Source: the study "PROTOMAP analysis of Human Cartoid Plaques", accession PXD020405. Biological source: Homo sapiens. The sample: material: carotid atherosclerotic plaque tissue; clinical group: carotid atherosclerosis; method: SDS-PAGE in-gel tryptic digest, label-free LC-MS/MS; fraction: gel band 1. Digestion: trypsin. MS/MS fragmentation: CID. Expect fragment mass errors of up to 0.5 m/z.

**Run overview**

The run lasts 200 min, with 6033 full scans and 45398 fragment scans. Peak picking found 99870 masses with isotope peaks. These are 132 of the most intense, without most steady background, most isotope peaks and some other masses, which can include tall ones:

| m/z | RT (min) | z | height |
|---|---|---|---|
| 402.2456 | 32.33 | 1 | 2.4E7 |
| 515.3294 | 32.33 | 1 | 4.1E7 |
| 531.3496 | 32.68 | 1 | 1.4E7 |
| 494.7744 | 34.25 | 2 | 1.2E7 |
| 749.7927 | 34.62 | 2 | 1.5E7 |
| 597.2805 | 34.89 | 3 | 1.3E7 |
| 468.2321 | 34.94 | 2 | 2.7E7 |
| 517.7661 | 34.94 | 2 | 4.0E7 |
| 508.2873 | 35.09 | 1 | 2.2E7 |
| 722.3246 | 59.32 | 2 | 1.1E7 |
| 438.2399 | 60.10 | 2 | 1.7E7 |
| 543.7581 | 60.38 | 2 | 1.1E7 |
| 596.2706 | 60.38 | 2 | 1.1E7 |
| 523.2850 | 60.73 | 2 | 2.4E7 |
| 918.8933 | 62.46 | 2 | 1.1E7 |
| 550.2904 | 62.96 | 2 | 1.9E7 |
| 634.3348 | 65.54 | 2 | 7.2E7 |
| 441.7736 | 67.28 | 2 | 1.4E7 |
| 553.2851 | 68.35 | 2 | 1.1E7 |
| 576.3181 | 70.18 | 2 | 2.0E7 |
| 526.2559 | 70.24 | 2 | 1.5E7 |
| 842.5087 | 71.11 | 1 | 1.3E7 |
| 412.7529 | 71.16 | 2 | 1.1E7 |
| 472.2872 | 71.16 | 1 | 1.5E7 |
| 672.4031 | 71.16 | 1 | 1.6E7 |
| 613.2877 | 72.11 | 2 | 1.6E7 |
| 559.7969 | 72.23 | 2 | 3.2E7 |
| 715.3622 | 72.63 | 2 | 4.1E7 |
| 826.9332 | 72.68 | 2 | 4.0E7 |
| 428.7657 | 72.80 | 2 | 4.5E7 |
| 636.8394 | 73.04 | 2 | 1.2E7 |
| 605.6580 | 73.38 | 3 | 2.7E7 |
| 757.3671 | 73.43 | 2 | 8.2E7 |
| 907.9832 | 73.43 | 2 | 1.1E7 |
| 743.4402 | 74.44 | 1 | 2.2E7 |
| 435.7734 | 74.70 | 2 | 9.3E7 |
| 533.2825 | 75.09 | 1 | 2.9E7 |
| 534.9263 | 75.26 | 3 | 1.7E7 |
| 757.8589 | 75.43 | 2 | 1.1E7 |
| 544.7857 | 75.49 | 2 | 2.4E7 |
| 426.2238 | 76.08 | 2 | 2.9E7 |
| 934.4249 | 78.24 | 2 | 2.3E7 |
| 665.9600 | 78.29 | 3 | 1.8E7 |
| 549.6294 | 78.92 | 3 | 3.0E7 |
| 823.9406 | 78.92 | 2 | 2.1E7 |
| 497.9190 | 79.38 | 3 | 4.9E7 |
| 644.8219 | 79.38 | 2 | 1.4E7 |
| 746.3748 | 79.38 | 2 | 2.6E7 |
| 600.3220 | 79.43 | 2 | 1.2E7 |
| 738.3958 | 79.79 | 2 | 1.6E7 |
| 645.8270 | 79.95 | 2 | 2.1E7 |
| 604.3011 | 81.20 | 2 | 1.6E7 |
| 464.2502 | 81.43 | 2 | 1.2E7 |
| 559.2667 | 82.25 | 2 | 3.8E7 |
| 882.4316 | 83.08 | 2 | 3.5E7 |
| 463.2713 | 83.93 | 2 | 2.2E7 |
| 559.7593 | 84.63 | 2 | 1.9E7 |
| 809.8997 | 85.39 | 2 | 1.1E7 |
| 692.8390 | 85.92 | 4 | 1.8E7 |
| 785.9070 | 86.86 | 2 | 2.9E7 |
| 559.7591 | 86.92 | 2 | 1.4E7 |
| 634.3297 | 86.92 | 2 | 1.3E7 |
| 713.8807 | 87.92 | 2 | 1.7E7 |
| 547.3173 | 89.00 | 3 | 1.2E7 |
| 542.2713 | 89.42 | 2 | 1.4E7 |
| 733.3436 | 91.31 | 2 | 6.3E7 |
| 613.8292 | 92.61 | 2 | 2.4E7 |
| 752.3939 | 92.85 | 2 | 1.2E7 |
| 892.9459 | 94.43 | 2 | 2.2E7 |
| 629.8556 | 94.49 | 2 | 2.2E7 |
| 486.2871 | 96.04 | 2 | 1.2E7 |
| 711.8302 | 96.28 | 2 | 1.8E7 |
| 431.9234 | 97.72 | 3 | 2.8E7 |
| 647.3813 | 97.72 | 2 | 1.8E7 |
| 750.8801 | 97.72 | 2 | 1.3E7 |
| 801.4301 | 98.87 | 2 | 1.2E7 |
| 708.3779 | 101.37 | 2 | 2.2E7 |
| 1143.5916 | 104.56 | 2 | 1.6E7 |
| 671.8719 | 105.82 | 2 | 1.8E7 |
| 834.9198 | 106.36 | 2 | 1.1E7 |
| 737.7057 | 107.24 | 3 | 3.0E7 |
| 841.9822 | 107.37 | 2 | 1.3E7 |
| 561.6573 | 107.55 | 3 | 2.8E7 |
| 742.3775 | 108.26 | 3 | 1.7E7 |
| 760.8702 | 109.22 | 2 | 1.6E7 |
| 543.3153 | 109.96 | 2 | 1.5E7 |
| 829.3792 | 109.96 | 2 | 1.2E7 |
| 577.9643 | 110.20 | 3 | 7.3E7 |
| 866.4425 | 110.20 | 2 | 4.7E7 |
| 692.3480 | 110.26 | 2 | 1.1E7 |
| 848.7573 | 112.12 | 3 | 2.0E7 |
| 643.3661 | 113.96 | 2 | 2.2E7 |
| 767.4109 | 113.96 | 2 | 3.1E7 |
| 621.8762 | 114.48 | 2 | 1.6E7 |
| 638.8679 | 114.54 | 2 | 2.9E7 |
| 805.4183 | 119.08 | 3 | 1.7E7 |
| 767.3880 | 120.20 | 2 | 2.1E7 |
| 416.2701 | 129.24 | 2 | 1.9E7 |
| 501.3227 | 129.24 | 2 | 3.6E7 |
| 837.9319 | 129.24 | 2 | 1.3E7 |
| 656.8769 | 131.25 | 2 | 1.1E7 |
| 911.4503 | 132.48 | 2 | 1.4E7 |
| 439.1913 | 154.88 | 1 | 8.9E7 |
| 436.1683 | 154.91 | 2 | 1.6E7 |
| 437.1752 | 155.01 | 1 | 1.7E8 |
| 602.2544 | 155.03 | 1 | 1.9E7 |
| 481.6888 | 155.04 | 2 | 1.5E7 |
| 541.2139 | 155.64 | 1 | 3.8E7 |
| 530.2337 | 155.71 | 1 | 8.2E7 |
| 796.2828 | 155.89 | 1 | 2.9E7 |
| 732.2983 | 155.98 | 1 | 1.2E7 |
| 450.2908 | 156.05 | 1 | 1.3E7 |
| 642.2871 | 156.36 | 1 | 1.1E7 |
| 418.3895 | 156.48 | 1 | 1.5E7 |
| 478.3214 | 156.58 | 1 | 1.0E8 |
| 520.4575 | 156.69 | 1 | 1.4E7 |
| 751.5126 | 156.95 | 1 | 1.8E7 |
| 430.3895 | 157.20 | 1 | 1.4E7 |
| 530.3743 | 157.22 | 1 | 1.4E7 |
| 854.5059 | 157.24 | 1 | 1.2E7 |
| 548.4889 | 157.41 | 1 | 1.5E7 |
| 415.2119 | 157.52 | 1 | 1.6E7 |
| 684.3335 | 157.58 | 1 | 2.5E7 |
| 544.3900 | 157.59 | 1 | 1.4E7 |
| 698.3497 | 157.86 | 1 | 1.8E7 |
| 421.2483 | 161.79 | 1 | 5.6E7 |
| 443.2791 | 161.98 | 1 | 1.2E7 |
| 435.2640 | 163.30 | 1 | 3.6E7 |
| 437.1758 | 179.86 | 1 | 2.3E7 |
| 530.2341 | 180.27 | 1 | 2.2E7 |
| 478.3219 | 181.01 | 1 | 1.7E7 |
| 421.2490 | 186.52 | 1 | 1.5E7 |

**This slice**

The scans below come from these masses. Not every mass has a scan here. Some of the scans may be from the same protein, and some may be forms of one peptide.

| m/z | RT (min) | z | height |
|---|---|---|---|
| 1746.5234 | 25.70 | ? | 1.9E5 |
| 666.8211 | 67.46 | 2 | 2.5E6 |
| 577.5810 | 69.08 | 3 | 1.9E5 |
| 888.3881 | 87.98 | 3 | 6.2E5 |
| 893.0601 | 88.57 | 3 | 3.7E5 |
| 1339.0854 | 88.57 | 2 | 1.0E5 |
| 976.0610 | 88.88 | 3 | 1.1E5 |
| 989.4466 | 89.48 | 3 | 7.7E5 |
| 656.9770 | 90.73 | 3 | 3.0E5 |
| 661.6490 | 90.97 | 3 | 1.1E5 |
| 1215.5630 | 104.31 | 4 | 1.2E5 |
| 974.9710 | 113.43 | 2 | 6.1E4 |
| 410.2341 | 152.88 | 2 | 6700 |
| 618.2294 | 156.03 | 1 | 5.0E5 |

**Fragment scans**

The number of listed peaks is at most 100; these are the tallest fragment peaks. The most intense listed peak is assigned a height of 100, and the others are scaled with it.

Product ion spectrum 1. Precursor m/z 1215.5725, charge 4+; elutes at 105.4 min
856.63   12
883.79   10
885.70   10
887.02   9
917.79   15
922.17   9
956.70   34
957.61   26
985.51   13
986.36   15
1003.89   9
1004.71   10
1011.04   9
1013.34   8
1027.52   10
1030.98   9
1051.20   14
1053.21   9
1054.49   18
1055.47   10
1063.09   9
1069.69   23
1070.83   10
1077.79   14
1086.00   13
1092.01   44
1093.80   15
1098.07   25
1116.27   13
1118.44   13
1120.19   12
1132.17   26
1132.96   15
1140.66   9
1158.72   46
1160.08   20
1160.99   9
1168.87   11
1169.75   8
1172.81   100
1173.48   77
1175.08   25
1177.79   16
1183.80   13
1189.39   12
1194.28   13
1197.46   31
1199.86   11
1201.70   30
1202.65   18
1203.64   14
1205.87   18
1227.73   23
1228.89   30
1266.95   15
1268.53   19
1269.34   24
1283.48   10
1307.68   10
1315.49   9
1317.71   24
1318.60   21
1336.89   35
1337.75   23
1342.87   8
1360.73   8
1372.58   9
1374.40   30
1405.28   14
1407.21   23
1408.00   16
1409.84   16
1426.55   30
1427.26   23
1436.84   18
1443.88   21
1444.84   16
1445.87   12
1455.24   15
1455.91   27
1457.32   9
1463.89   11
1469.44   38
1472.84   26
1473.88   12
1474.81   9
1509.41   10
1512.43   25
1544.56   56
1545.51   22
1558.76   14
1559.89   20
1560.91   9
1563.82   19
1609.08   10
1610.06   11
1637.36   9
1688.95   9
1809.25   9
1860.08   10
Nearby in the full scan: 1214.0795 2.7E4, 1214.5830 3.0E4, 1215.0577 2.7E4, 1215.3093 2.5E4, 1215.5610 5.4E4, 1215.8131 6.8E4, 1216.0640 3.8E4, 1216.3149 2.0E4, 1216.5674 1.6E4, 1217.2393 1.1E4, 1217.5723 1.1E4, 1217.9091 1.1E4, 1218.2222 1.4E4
Call: not identified

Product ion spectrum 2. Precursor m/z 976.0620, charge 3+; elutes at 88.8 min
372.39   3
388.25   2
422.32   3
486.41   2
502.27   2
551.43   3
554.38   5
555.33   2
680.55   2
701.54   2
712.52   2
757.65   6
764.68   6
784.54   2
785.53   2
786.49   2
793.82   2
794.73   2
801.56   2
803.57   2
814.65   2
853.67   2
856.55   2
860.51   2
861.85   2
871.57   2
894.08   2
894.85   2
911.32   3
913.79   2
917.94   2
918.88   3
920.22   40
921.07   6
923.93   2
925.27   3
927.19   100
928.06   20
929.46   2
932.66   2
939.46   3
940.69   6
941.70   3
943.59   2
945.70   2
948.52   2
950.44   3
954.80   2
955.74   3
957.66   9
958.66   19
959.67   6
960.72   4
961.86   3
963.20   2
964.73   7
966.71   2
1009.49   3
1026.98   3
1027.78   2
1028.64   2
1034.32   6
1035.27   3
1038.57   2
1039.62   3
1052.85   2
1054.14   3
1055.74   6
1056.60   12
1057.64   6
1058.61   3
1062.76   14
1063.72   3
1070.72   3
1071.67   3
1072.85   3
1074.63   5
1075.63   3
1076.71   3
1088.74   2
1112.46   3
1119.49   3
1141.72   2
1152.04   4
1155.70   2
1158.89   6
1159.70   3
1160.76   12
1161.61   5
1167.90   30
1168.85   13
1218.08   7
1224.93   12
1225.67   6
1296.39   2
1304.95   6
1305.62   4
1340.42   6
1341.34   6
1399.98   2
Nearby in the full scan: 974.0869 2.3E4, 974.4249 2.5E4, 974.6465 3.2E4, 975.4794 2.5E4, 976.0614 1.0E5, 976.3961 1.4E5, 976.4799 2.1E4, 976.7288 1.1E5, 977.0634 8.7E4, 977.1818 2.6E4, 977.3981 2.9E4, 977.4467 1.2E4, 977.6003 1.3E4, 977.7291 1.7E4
Call: SC[+57.0215]AC[+57.0215]NPLGTIPGGNPC[+57.0215]DSETGHC[+57.0215]YC[+71.0371]K (very low)
What each peak is:
- 927.19: y16^2
- 1167.90: y21^2
- 1062.76: y19^2
- 1056.60: b10-18
- 1224.93: y22^2
- 1057.64: b10-18 iso1
- 939.46: y7

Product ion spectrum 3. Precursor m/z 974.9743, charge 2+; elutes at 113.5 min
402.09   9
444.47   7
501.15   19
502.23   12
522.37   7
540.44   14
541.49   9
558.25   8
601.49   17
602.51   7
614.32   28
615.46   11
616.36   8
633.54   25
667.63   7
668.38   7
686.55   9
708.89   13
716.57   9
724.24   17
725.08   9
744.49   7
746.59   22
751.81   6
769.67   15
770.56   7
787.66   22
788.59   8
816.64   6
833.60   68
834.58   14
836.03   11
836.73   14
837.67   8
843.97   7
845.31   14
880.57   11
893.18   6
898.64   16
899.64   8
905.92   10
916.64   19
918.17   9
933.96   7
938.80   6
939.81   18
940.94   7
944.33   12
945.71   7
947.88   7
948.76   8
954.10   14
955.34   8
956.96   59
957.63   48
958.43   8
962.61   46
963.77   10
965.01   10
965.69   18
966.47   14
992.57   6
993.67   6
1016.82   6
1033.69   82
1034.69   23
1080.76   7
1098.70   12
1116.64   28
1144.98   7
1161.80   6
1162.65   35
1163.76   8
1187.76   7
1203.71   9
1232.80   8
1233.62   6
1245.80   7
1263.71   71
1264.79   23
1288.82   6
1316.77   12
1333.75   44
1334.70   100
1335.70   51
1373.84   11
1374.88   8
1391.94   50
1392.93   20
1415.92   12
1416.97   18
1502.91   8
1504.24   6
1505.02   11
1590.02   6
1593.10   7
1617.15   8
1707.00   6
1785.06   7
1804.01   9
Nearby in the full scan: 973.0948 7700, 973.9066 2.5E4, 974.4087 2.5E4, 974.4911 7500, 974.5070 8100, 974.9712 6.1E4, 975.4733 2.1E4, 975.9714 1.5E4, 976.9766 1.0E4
Call: ELDSLQTEAESLD[+57.0215]NTVK (moderate)
What each peak is:
- 1033.69: y9
- 1263.71: y11
- 833.60: y7
- 1391.94: y12
- 962.61: y8
- 1162.65: y10
- 1116.64: b10
- 633.54: y5
- 1264.79: y11 iso1
- 1034.69: y9 iso1
- 746.59: y6
- 787.66: b7 or y14-18^2
- 1392.93: y12 iso1
- 916.64: b8
- 898.64: b8-18
- 769.67: b7-18
- 540.44: b5-18
- 834.58: y7 iso1
- 1316.77: b12
- 1098.70: b10-18
- 1505.02: y13
- 1373.84: y12-18
- 963.77: y8 iso1
- 1203.71: b11
- 686.55: b6
- 1163.76: y10 iso1
- 1374.88: y12-18 iso1
- 1245.80: y11-18
- 668.38: b6-18
- 945.71: y8-17
- 1785.06: b16-18
- 444.47: y4-17
- 1707.00: y15
- 1288.82: a12
- 816.64: y7-17

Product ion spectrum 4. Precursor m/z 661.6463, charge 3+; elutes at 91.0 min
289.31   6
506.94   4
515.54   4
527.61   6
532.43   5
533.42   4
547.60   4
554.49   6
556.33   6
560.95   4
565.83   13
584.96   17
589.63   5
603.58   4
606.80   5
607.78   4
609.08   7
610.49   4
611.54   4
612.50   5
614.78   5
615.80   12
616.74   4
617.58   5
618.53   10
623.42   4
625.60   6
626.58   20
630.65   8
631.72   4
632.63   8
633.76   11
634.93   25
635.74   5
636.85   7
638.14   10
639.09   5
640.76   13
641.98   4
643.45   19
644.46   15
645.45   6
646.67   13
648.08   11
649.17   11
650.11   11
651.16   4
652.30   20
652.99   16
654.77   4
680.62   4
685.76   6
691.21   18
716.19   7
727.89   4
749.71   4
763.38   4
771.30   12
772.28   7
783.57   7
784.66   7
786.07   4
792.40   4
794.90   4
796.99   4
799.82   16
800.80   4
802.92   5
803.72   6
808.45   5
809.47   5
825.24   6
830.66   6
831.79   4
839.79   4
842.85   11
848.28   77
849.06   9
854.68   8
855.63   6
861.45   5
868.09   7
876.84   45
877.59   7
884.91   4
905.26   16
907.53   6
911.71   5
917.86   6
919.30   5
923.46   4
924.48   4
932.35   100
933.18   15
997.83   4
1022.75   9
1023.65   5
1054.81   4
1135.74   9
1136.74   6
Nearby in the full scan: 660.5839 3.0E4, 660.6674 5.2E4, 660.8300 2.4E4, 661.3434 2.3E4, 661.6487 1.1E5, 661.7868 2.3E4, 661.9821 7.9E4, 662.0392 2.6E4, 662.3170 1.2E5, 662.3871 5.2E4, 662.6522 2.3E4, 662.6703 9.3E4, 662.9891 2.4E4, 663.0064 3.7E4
Call: C[+71.0371]GGPGC[+57.0215]GGLVTVAHNAWQK (high)
What each peak is:
- 848.28: y16^2
- 876.84: y17^2
- 691.21: y13^2
- 799.82: y15^2
- 905.26: y18^2
- 771.30: y14^2
- 633.76: y11^2
- 854.68: b17^2 or y7
- 532.43: y4

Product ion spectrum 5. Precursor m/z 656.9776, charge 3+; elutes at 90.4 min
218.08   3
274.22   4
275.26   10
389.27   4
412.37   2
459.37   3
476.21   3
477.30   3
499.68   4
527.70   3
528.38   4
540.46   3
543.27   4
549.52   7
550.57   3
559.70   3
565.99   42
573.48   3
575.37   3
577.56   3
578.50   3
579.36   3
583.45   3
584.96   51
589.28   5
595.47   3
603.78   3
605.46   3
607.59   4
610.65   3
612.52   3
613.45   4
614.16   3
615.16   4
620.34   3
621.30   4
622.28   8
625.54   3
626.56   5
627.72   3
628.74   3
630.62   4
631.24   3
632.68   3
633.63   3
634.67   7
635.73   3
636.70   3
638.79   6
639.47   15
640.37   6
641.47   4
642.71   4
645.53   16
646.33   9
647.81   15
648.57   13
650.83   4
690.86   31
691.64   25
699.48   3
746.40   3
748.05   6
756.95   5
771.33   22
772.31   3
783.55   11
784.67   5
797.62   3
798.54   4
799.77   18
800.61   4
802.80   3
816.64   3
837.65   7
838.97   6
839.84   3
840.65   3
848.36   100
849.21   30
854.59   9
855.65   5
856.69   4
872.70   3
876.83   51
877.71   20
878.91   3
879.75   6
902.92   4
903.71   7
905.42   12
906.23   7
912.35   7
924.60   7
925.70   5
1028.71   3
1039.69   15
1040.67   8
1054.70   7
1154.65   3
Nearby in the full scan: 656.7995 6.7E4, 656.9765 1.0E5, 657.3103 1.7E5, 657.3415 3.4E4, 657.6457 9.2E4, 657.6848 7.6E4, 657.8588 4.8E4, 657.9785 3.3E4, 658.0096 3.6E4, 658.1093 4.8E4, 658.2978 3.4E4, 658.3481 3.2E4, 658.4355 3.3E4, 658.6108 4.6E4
Relative to scan 4, the neutral mass is about 14.01 Da lighter. Shared peaks include that scan's y13^2, y14^2, y15^2, y17^2 and y18^2.
Call: C[+57.0215]GGPGC[+57.0215]GGLVTVAHNAWQK (very high)
What each peak is:
- 848.36: y16^2 or b17^2
- 584.96: y17^3 or b13-18^2
- 876.83: y17^2
- 565.99: y16^3
- 690.86: y13^2
- 771.33: y14^2
- 799.77: y15^2
- 905.42: y18^2
- 783.55: y6
- 275.26: y2
- 854.59: y7
- 1054.70: y9
- 784.67: y6 iso1
- 855.65: y7 iso1
- 589.28: b6

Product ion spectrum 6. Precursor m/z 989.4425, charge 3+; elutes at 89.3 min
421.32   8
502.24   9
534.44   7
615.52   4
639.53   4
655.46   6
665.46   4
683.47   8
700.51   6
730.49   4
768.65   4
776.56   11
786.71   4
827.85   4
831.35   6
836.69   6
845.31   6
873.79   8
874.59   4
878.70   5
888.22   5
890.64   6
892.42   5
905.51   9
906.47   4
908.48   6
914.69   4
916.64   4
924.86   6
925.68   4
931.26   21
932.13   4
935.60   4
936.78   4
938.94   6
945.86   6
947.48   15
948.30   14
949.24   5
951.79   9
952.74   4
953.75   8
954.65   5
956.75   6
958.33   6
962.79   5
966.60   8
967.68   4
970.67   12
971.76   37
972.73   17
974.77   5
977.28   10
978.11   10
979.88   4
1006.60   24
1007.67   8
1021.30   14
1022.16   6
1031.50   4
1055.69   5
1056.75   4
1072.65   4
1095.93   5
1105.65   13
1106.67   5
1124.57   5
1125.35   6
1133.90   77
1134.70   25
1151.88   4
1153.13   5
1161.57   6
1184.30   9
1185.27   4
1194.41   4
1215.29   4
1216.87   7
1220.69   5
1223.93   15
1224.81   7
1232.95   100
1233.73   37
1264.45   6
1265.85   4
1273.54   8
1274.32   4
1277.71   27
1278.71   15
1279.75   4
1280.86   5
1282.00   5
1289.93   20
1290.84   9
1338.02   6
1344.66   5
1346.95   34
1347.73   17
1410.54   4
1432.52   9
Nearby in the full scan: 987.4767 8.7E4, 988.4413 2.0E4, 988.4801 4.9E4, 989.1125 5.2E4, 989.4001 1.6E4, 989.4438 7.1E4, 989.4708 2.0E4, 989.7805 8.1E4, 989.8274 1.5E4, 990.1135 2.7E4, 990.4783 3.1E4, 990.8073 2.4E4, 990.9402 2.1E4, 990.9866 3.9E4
Call: LC[+57.0215]NNPTPQ[+0.9840]FGGKDC[+57.0215]VGDVTENQIC[+57.0215]NK (moderate)
What each peak is:
- 1232.95: y22^2
- 1133.90: y20^2
- 1346.95: y24^2
- 1277.71: y11
- 1006.60: y8
- 947.48: y17^2
- 1278.71: y11 iso1
- 1021.30: y18^2
- 1105.65: y9
- 776.56: y6
- 502.24: b4
- 905.51: y7
- 1273.54: b23^2
- 683.47: b6-17
- 421.32: y3
- 1007.67: y8 iso1
- 534.44: y4
- 890.64: y15^2
- 908.48: b8-18
- 700.51: b6
- 1106.67: y9 iso1
- 1153.13: b21^2
- 1220.69: y10
- 906.47: y7 iso1

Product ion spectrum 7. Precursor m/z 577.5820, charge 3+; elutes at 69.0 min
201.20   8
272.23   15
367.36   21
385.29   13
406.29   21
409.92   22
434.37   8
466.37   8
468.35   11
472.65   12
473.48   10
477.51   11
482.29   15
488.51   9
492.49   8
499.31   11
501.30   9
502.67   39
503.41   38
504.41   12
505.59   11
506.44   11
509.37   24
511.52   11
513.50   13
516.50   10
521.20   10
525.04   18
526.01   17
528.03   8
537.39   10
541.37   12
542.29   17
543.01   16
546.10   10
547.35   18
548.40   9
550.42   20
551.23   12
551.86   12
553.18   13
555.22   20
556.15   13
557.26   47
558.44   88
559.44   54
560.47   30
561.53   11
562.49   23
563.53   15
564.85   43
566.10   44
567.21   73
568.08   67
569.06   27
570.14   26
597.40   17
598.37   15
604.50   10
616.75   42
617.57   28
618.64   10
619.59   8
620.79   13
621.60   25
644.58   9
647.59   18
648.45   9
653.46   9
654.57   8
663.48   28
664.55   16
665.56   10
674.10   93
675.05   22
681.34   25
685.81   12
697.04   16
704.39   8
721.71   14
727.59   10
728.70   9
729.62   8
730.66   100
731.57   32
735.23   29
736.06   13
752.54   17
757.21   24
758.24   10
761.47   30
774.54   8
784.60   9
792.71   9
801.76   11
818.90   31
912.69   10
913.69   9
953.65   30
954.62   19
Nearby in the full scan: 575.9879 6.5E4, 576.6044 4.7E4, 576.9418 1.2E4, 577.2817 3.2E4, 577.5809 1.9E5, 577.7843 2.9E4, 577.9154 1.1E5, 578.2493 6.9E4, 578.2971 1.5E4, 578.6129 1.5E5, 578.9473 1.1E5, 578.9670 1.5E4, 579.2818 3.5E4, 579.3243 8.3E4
Call: C[+39.9949]KLNVEGEHC[+57.0215]DVC[+57.0215]K (moderate)
What each peak is:
- 730.66: y12^2
- 674.10: y11^2
- 567.21: y9^2
- 616.75: y10^2
- 502.67: y8^2
- 663.48: b11^2
- 681.34: y5
- 406.29: y3
- 272.23: b2
- 385.29: b3
- 499.31: b4
- 521.20: y4

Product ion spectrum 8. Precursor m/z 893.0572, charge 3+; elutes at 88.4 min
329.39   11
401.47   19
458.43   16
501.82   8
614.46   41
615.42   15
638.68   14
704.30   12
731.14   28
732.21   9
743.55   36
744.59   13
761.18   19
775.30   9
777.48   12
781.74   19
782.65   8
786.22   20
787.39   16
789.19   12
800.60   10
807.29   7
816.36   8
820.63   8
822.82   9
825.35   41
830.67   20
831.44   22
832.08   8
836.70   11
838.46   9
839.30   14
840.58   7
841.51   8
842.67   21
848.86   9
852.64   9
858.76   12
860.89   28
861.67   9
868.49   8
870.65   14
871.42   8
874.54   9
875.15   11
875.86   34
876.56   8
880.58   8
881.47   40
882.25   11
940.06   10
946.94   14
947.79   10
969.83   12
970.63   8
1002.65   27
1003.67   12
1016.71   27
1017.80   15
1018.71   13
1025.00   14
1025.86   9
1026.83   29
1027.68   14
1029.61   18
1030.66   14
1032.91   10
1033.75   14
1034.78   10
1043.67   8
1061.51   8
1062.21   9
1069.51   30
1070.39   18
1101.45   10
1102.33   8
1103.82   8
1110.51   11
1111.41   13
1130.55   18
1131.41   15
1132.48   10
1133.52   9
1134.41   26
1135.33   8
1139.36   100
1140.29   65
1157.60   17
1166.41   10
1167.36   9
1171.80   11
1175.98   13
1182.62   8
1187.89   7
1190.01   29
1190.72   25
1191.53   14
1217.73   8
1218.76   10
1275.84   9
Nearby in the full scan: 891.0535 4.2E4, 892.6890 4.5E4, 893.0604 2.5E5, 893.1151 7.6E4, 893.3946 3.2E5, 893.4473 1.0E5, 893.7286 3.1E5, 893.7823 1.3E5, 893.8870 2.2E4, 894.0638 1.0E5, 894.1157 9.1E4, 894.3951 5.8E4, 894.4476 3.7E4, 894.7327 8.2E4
Call: GIETPQC[+57.0215]DQSTGQC[+57.0215]VC[+71.0371]VEGVEGPR (high)
What each peak is:
- 1139.36: y20^2
- 825.35: y15^2
- 614.46: y6
- 743.55: y7
- 1026.83: y18^2
- 731.14: y13^2
- 1016.71: y9
- 831.44: b15^2
- 842.67: y8
- 401.47: b4
- 781.74: y14^2
- 1029.61: b9
- 458.43: y4
- 1017.80: y9 iso1
- 615.42: y6 iso1
- 1030.66: b9 iso1
- 744.59: y7 iso1
- 329.39: y3
- 1032.91: b18^2
- 1275.84: y11
- 1217.73: b11

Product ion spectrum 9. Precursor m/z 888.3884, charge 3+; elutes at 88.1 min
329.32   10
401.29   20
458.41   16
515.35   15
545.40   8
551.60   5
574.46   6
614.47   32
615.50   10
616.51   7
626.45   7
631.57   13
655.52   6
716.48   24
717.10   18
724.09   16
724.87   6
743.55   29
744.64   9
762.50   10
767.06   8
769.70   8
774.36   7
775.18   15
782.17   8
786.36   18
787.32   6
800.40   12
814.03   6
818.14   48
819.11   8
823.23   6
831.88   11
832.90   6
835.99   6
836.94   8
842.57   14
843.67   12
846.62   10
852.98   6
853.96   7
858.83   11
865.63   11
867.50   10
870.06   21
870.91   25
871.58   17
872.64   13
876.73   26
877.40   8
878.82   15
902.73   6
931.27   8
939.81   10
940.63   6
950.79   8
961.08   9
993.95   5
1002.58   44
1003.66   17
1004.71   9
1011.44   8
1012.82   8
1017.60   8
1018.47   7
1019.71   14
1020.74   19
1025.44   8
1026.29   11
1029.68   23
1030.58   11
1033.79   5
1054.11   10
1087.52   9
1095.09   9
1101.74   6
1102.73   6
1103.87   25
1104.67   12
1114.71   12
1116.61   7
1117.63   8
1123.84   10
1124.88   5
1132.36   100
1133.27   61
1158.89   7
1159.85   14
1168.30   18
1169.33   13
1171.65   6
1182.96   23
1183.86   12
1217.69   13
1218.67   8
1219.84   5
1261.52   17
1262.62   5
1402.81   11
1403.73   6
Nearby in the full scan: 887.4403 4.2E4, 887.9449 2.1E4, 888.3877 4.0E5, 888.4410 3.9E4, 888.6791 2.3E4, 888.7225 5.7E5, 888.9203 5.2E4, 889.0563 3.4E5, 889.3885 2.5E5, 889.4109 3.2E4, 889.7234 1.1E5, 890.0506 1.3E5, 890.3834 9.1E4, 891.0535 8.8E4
Against scan 8, this peptide measures about 14.01 Da lighter. Recurring here: that scan's b4, b9, b11, y3, y4, y6, y7 and y8. Shifted by that mass, divided by the ion's charge: that scan's b18^2 to 1025.44, y9 to 1002.58, y11 to 1261.52, y13^2 to 724.09, y14^2 to 774.36.
Call: GIETPQC[+57.0215]DQSTGQC[+57.0215]VC[+57.0215]VEGVEGPR (very high)
What each peak is:
- 1132.36: y20^2
- 818.14: y15^2
- 1002.58: y9
- 614.47: y6
- 743.55: y7
- 1103.87: b20^2
- 1182.96: y21^2
- 1029.68: b9
- 401.29: b4
- 786.36: b7
- 1168.30: b21^2
- 1003.66: y9 iso1
- 1261.52: y11
- 458.41: y4
- 724.09: y13^2
- 1019.71: y18^2
- 842.57: y8
- 631.57: y11^2
- 1217.69: b11
- 1402.81: b13
- 1030.58: b9 iso1
- 939.81: y17^2
- 329.32: y3
- 1054.11: b19^2
- 615.50: y6 iso1
- 961.08: b17^2
- 744.64: y7 iso1
- 1025.44: b18^2
- 1218.67: b11 iso1
- 782.17: b14^2
- 774.36: y14^2
- 626.45: b6
- 1116.61: b10
- 1403.73: b13 iso1
- 787.32: b7 iso1
- 1101.74: y10
- 551.60: y10^2
- 1262.62: y11 iso1

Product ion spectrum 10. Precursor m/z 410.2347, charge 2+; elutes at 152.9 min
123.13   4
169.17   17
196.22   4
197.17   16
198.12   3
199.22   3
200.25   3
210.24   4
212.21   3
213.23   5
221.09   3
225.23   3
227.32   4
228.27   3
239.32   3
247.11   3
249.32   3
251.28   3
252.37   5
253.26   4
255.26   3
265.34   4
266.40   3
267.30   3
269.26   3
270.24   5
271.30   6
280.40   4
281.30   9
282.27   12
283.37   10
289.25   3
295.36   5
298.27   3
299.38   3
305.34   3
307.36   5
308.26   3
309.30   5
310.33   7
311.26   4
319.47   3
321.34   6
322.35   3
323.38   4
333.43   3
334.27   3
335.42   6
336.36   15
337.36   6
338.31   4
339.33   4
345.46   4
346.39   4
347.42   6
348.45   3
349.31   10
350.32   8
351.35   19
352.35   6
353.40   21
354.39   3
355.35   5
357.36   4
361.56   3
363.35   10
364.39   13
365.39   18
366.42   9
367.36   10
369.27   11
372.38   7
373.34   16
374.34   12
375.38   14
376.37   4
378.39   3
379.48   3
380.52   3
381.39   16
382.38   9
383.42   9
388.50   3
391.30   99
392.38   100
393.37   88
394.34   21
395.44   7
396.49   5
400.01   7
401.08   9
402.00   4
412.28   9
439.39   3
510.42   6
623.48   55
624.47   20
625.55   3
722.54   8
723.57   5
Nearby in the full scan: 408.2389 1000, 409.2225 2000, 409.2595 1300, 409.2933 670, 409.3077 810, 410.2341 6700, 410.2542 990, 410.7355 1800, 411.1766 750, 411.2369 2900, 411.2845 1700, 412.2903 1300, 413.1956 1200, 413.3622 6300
Call: no peptide assigned

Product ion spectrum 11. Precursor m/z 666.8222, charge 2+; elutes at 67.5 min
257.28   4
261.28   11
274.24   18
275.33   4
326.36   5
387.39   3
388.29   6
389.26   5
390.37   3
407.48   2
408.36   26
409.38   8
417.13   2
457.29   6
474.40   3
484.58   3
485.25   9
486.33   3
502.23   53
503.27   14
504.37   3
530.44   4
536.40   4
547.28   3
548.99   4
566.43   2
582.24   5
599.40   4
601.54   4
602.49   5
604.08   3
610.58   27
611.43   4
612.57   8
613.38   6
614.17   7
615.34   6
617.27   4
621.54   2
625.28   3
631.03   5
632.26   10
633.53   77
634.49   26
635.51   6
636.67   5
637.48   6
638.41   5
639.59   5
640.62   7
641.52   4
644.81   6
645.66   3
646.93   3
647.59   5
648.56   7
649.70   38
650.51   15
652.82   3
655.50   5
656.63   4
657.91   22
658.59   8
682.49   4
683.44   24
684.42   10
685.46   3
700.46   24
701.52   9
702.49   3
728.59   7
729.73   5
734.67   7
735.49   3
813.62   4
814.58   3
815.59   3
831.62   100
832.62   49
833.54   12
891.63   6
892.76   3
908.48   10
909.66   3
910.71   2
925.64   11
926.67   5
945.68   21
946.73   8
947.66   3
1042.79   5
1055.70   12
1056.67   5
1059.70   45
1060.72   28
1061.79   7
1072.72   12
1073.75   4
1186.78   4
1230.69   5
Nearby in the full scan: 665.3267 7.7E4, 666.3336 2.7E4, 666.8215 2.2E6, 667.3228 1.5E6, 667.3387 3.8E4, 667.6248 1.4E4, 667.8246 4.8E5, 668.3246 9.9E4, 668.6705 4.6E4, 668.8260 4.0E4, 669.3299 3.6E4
Call: LC[+57.0215]NNPTPQFGGK (very high)
What each peak is:
- 831.62: y8
- 633.53: y6
- 502.23: b4
- 832.62: y8 iso1
- 1059.70: y10
- 1060.72: y10 iso1
- 610.58: y11^2
- 408.36: y4
- 634.49: y6 iso1
- 683.44: b6-17
- 700.46: b6
- 657.91: p-18^2
- 945.68: y9
- 274.24: b2
- 503.27: b4 iso1
- 1055.70: b9-17
- 1072.72: b9
- 261.28: y3
- 925.64: b8
- 908.48: b8-17
- 684.42: b6-17 iso1
- 485.25: b4-17
- 701.52: b6 iso1
- 409.38: y4 iso1
- 946.73: y9 iso1
- 388.29: b3
- 1056.67: b9-17 iso1
- 926.67: b8 iso1
- 813.62: y8-18
- 1073.75: b9 iso1
- 682.49: b6-18
- 536.40: y5
- 599.40: b5
- 1186.78: b11
- 909.66: b8-17 iso1
- 474.40: a4
- 486.33: b4-17 iso1

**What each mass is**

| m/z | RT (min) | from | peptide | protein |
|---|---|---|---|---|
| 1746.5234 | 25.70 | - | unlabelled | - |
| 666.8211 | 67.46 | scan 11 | LC[+57.0215]NNPTPQFGGK | THBS1 |
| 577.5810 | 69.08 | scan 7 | C[+39.9949]KLNVEGEHC[+57.0215]DVC[+57.0215]K (uncertain) | LAMB1, if the peptide is right |
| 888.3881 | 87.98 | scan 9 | GIETPQC[+57.0215]DQSTGQC[+57.0215]VC[+57.0215]VEGVEGPR | LAMB1 |
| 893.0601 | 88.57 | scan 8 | GIETPQC[+57.0215]DQSTGQC[+57.0215]VC[+71.0371]VEGVEGPR | LAMB1 |
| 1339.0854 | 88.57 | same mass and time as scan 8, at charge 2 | GIETPQC[+57.0215]DQSTGQC[+57.0215]VC[+71.0371]VEGVEGPR | LAMB1 |
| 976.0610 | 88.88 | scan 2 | SC[+57.0215]AC[+57.0215]NPLGTIPGGNPC[+57.0215]DSETGHC[+57.0215]YC[+71.0371]K (only a guess) | LAMB1, if the peptide is right |
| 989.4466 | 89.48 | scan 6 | LC[+57.0215]NNPTPQ[+0.9840]FGGKDC[+57.0215]VGDVTENQIC[+57.0215]NK (uncertain) | THBS1, if the peptide is right |
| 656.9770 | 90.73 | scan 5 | C[+57.0215]GGPGC[+57.0215]GGLVTVAHNAWQK | LAMB1 |
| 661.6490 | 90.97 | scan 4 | C[+71.0371]GGPGC[+57.0215]GGLVTVAHNAWQK | LAMB1 |
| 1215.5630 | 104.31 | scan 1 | unlabelled | - |
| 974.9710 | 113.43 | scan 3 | ELDSLQTEAESLD[+57.0215]NTVK (uncertain) | LAMB1, if the peptide is right |
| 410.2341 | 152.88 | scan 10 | unlabelled | - |
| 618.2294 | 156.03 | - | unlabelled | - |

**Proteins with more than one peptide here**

- Scans 4, 5, 8 and 9: 2 peptides of Laminin subunit beta-1 (LAMB1, P07942). These scans cover residues 1138-1161 and 1425-1443 of its 1786 residues. Scans 2, 3 and 7 may belong here too.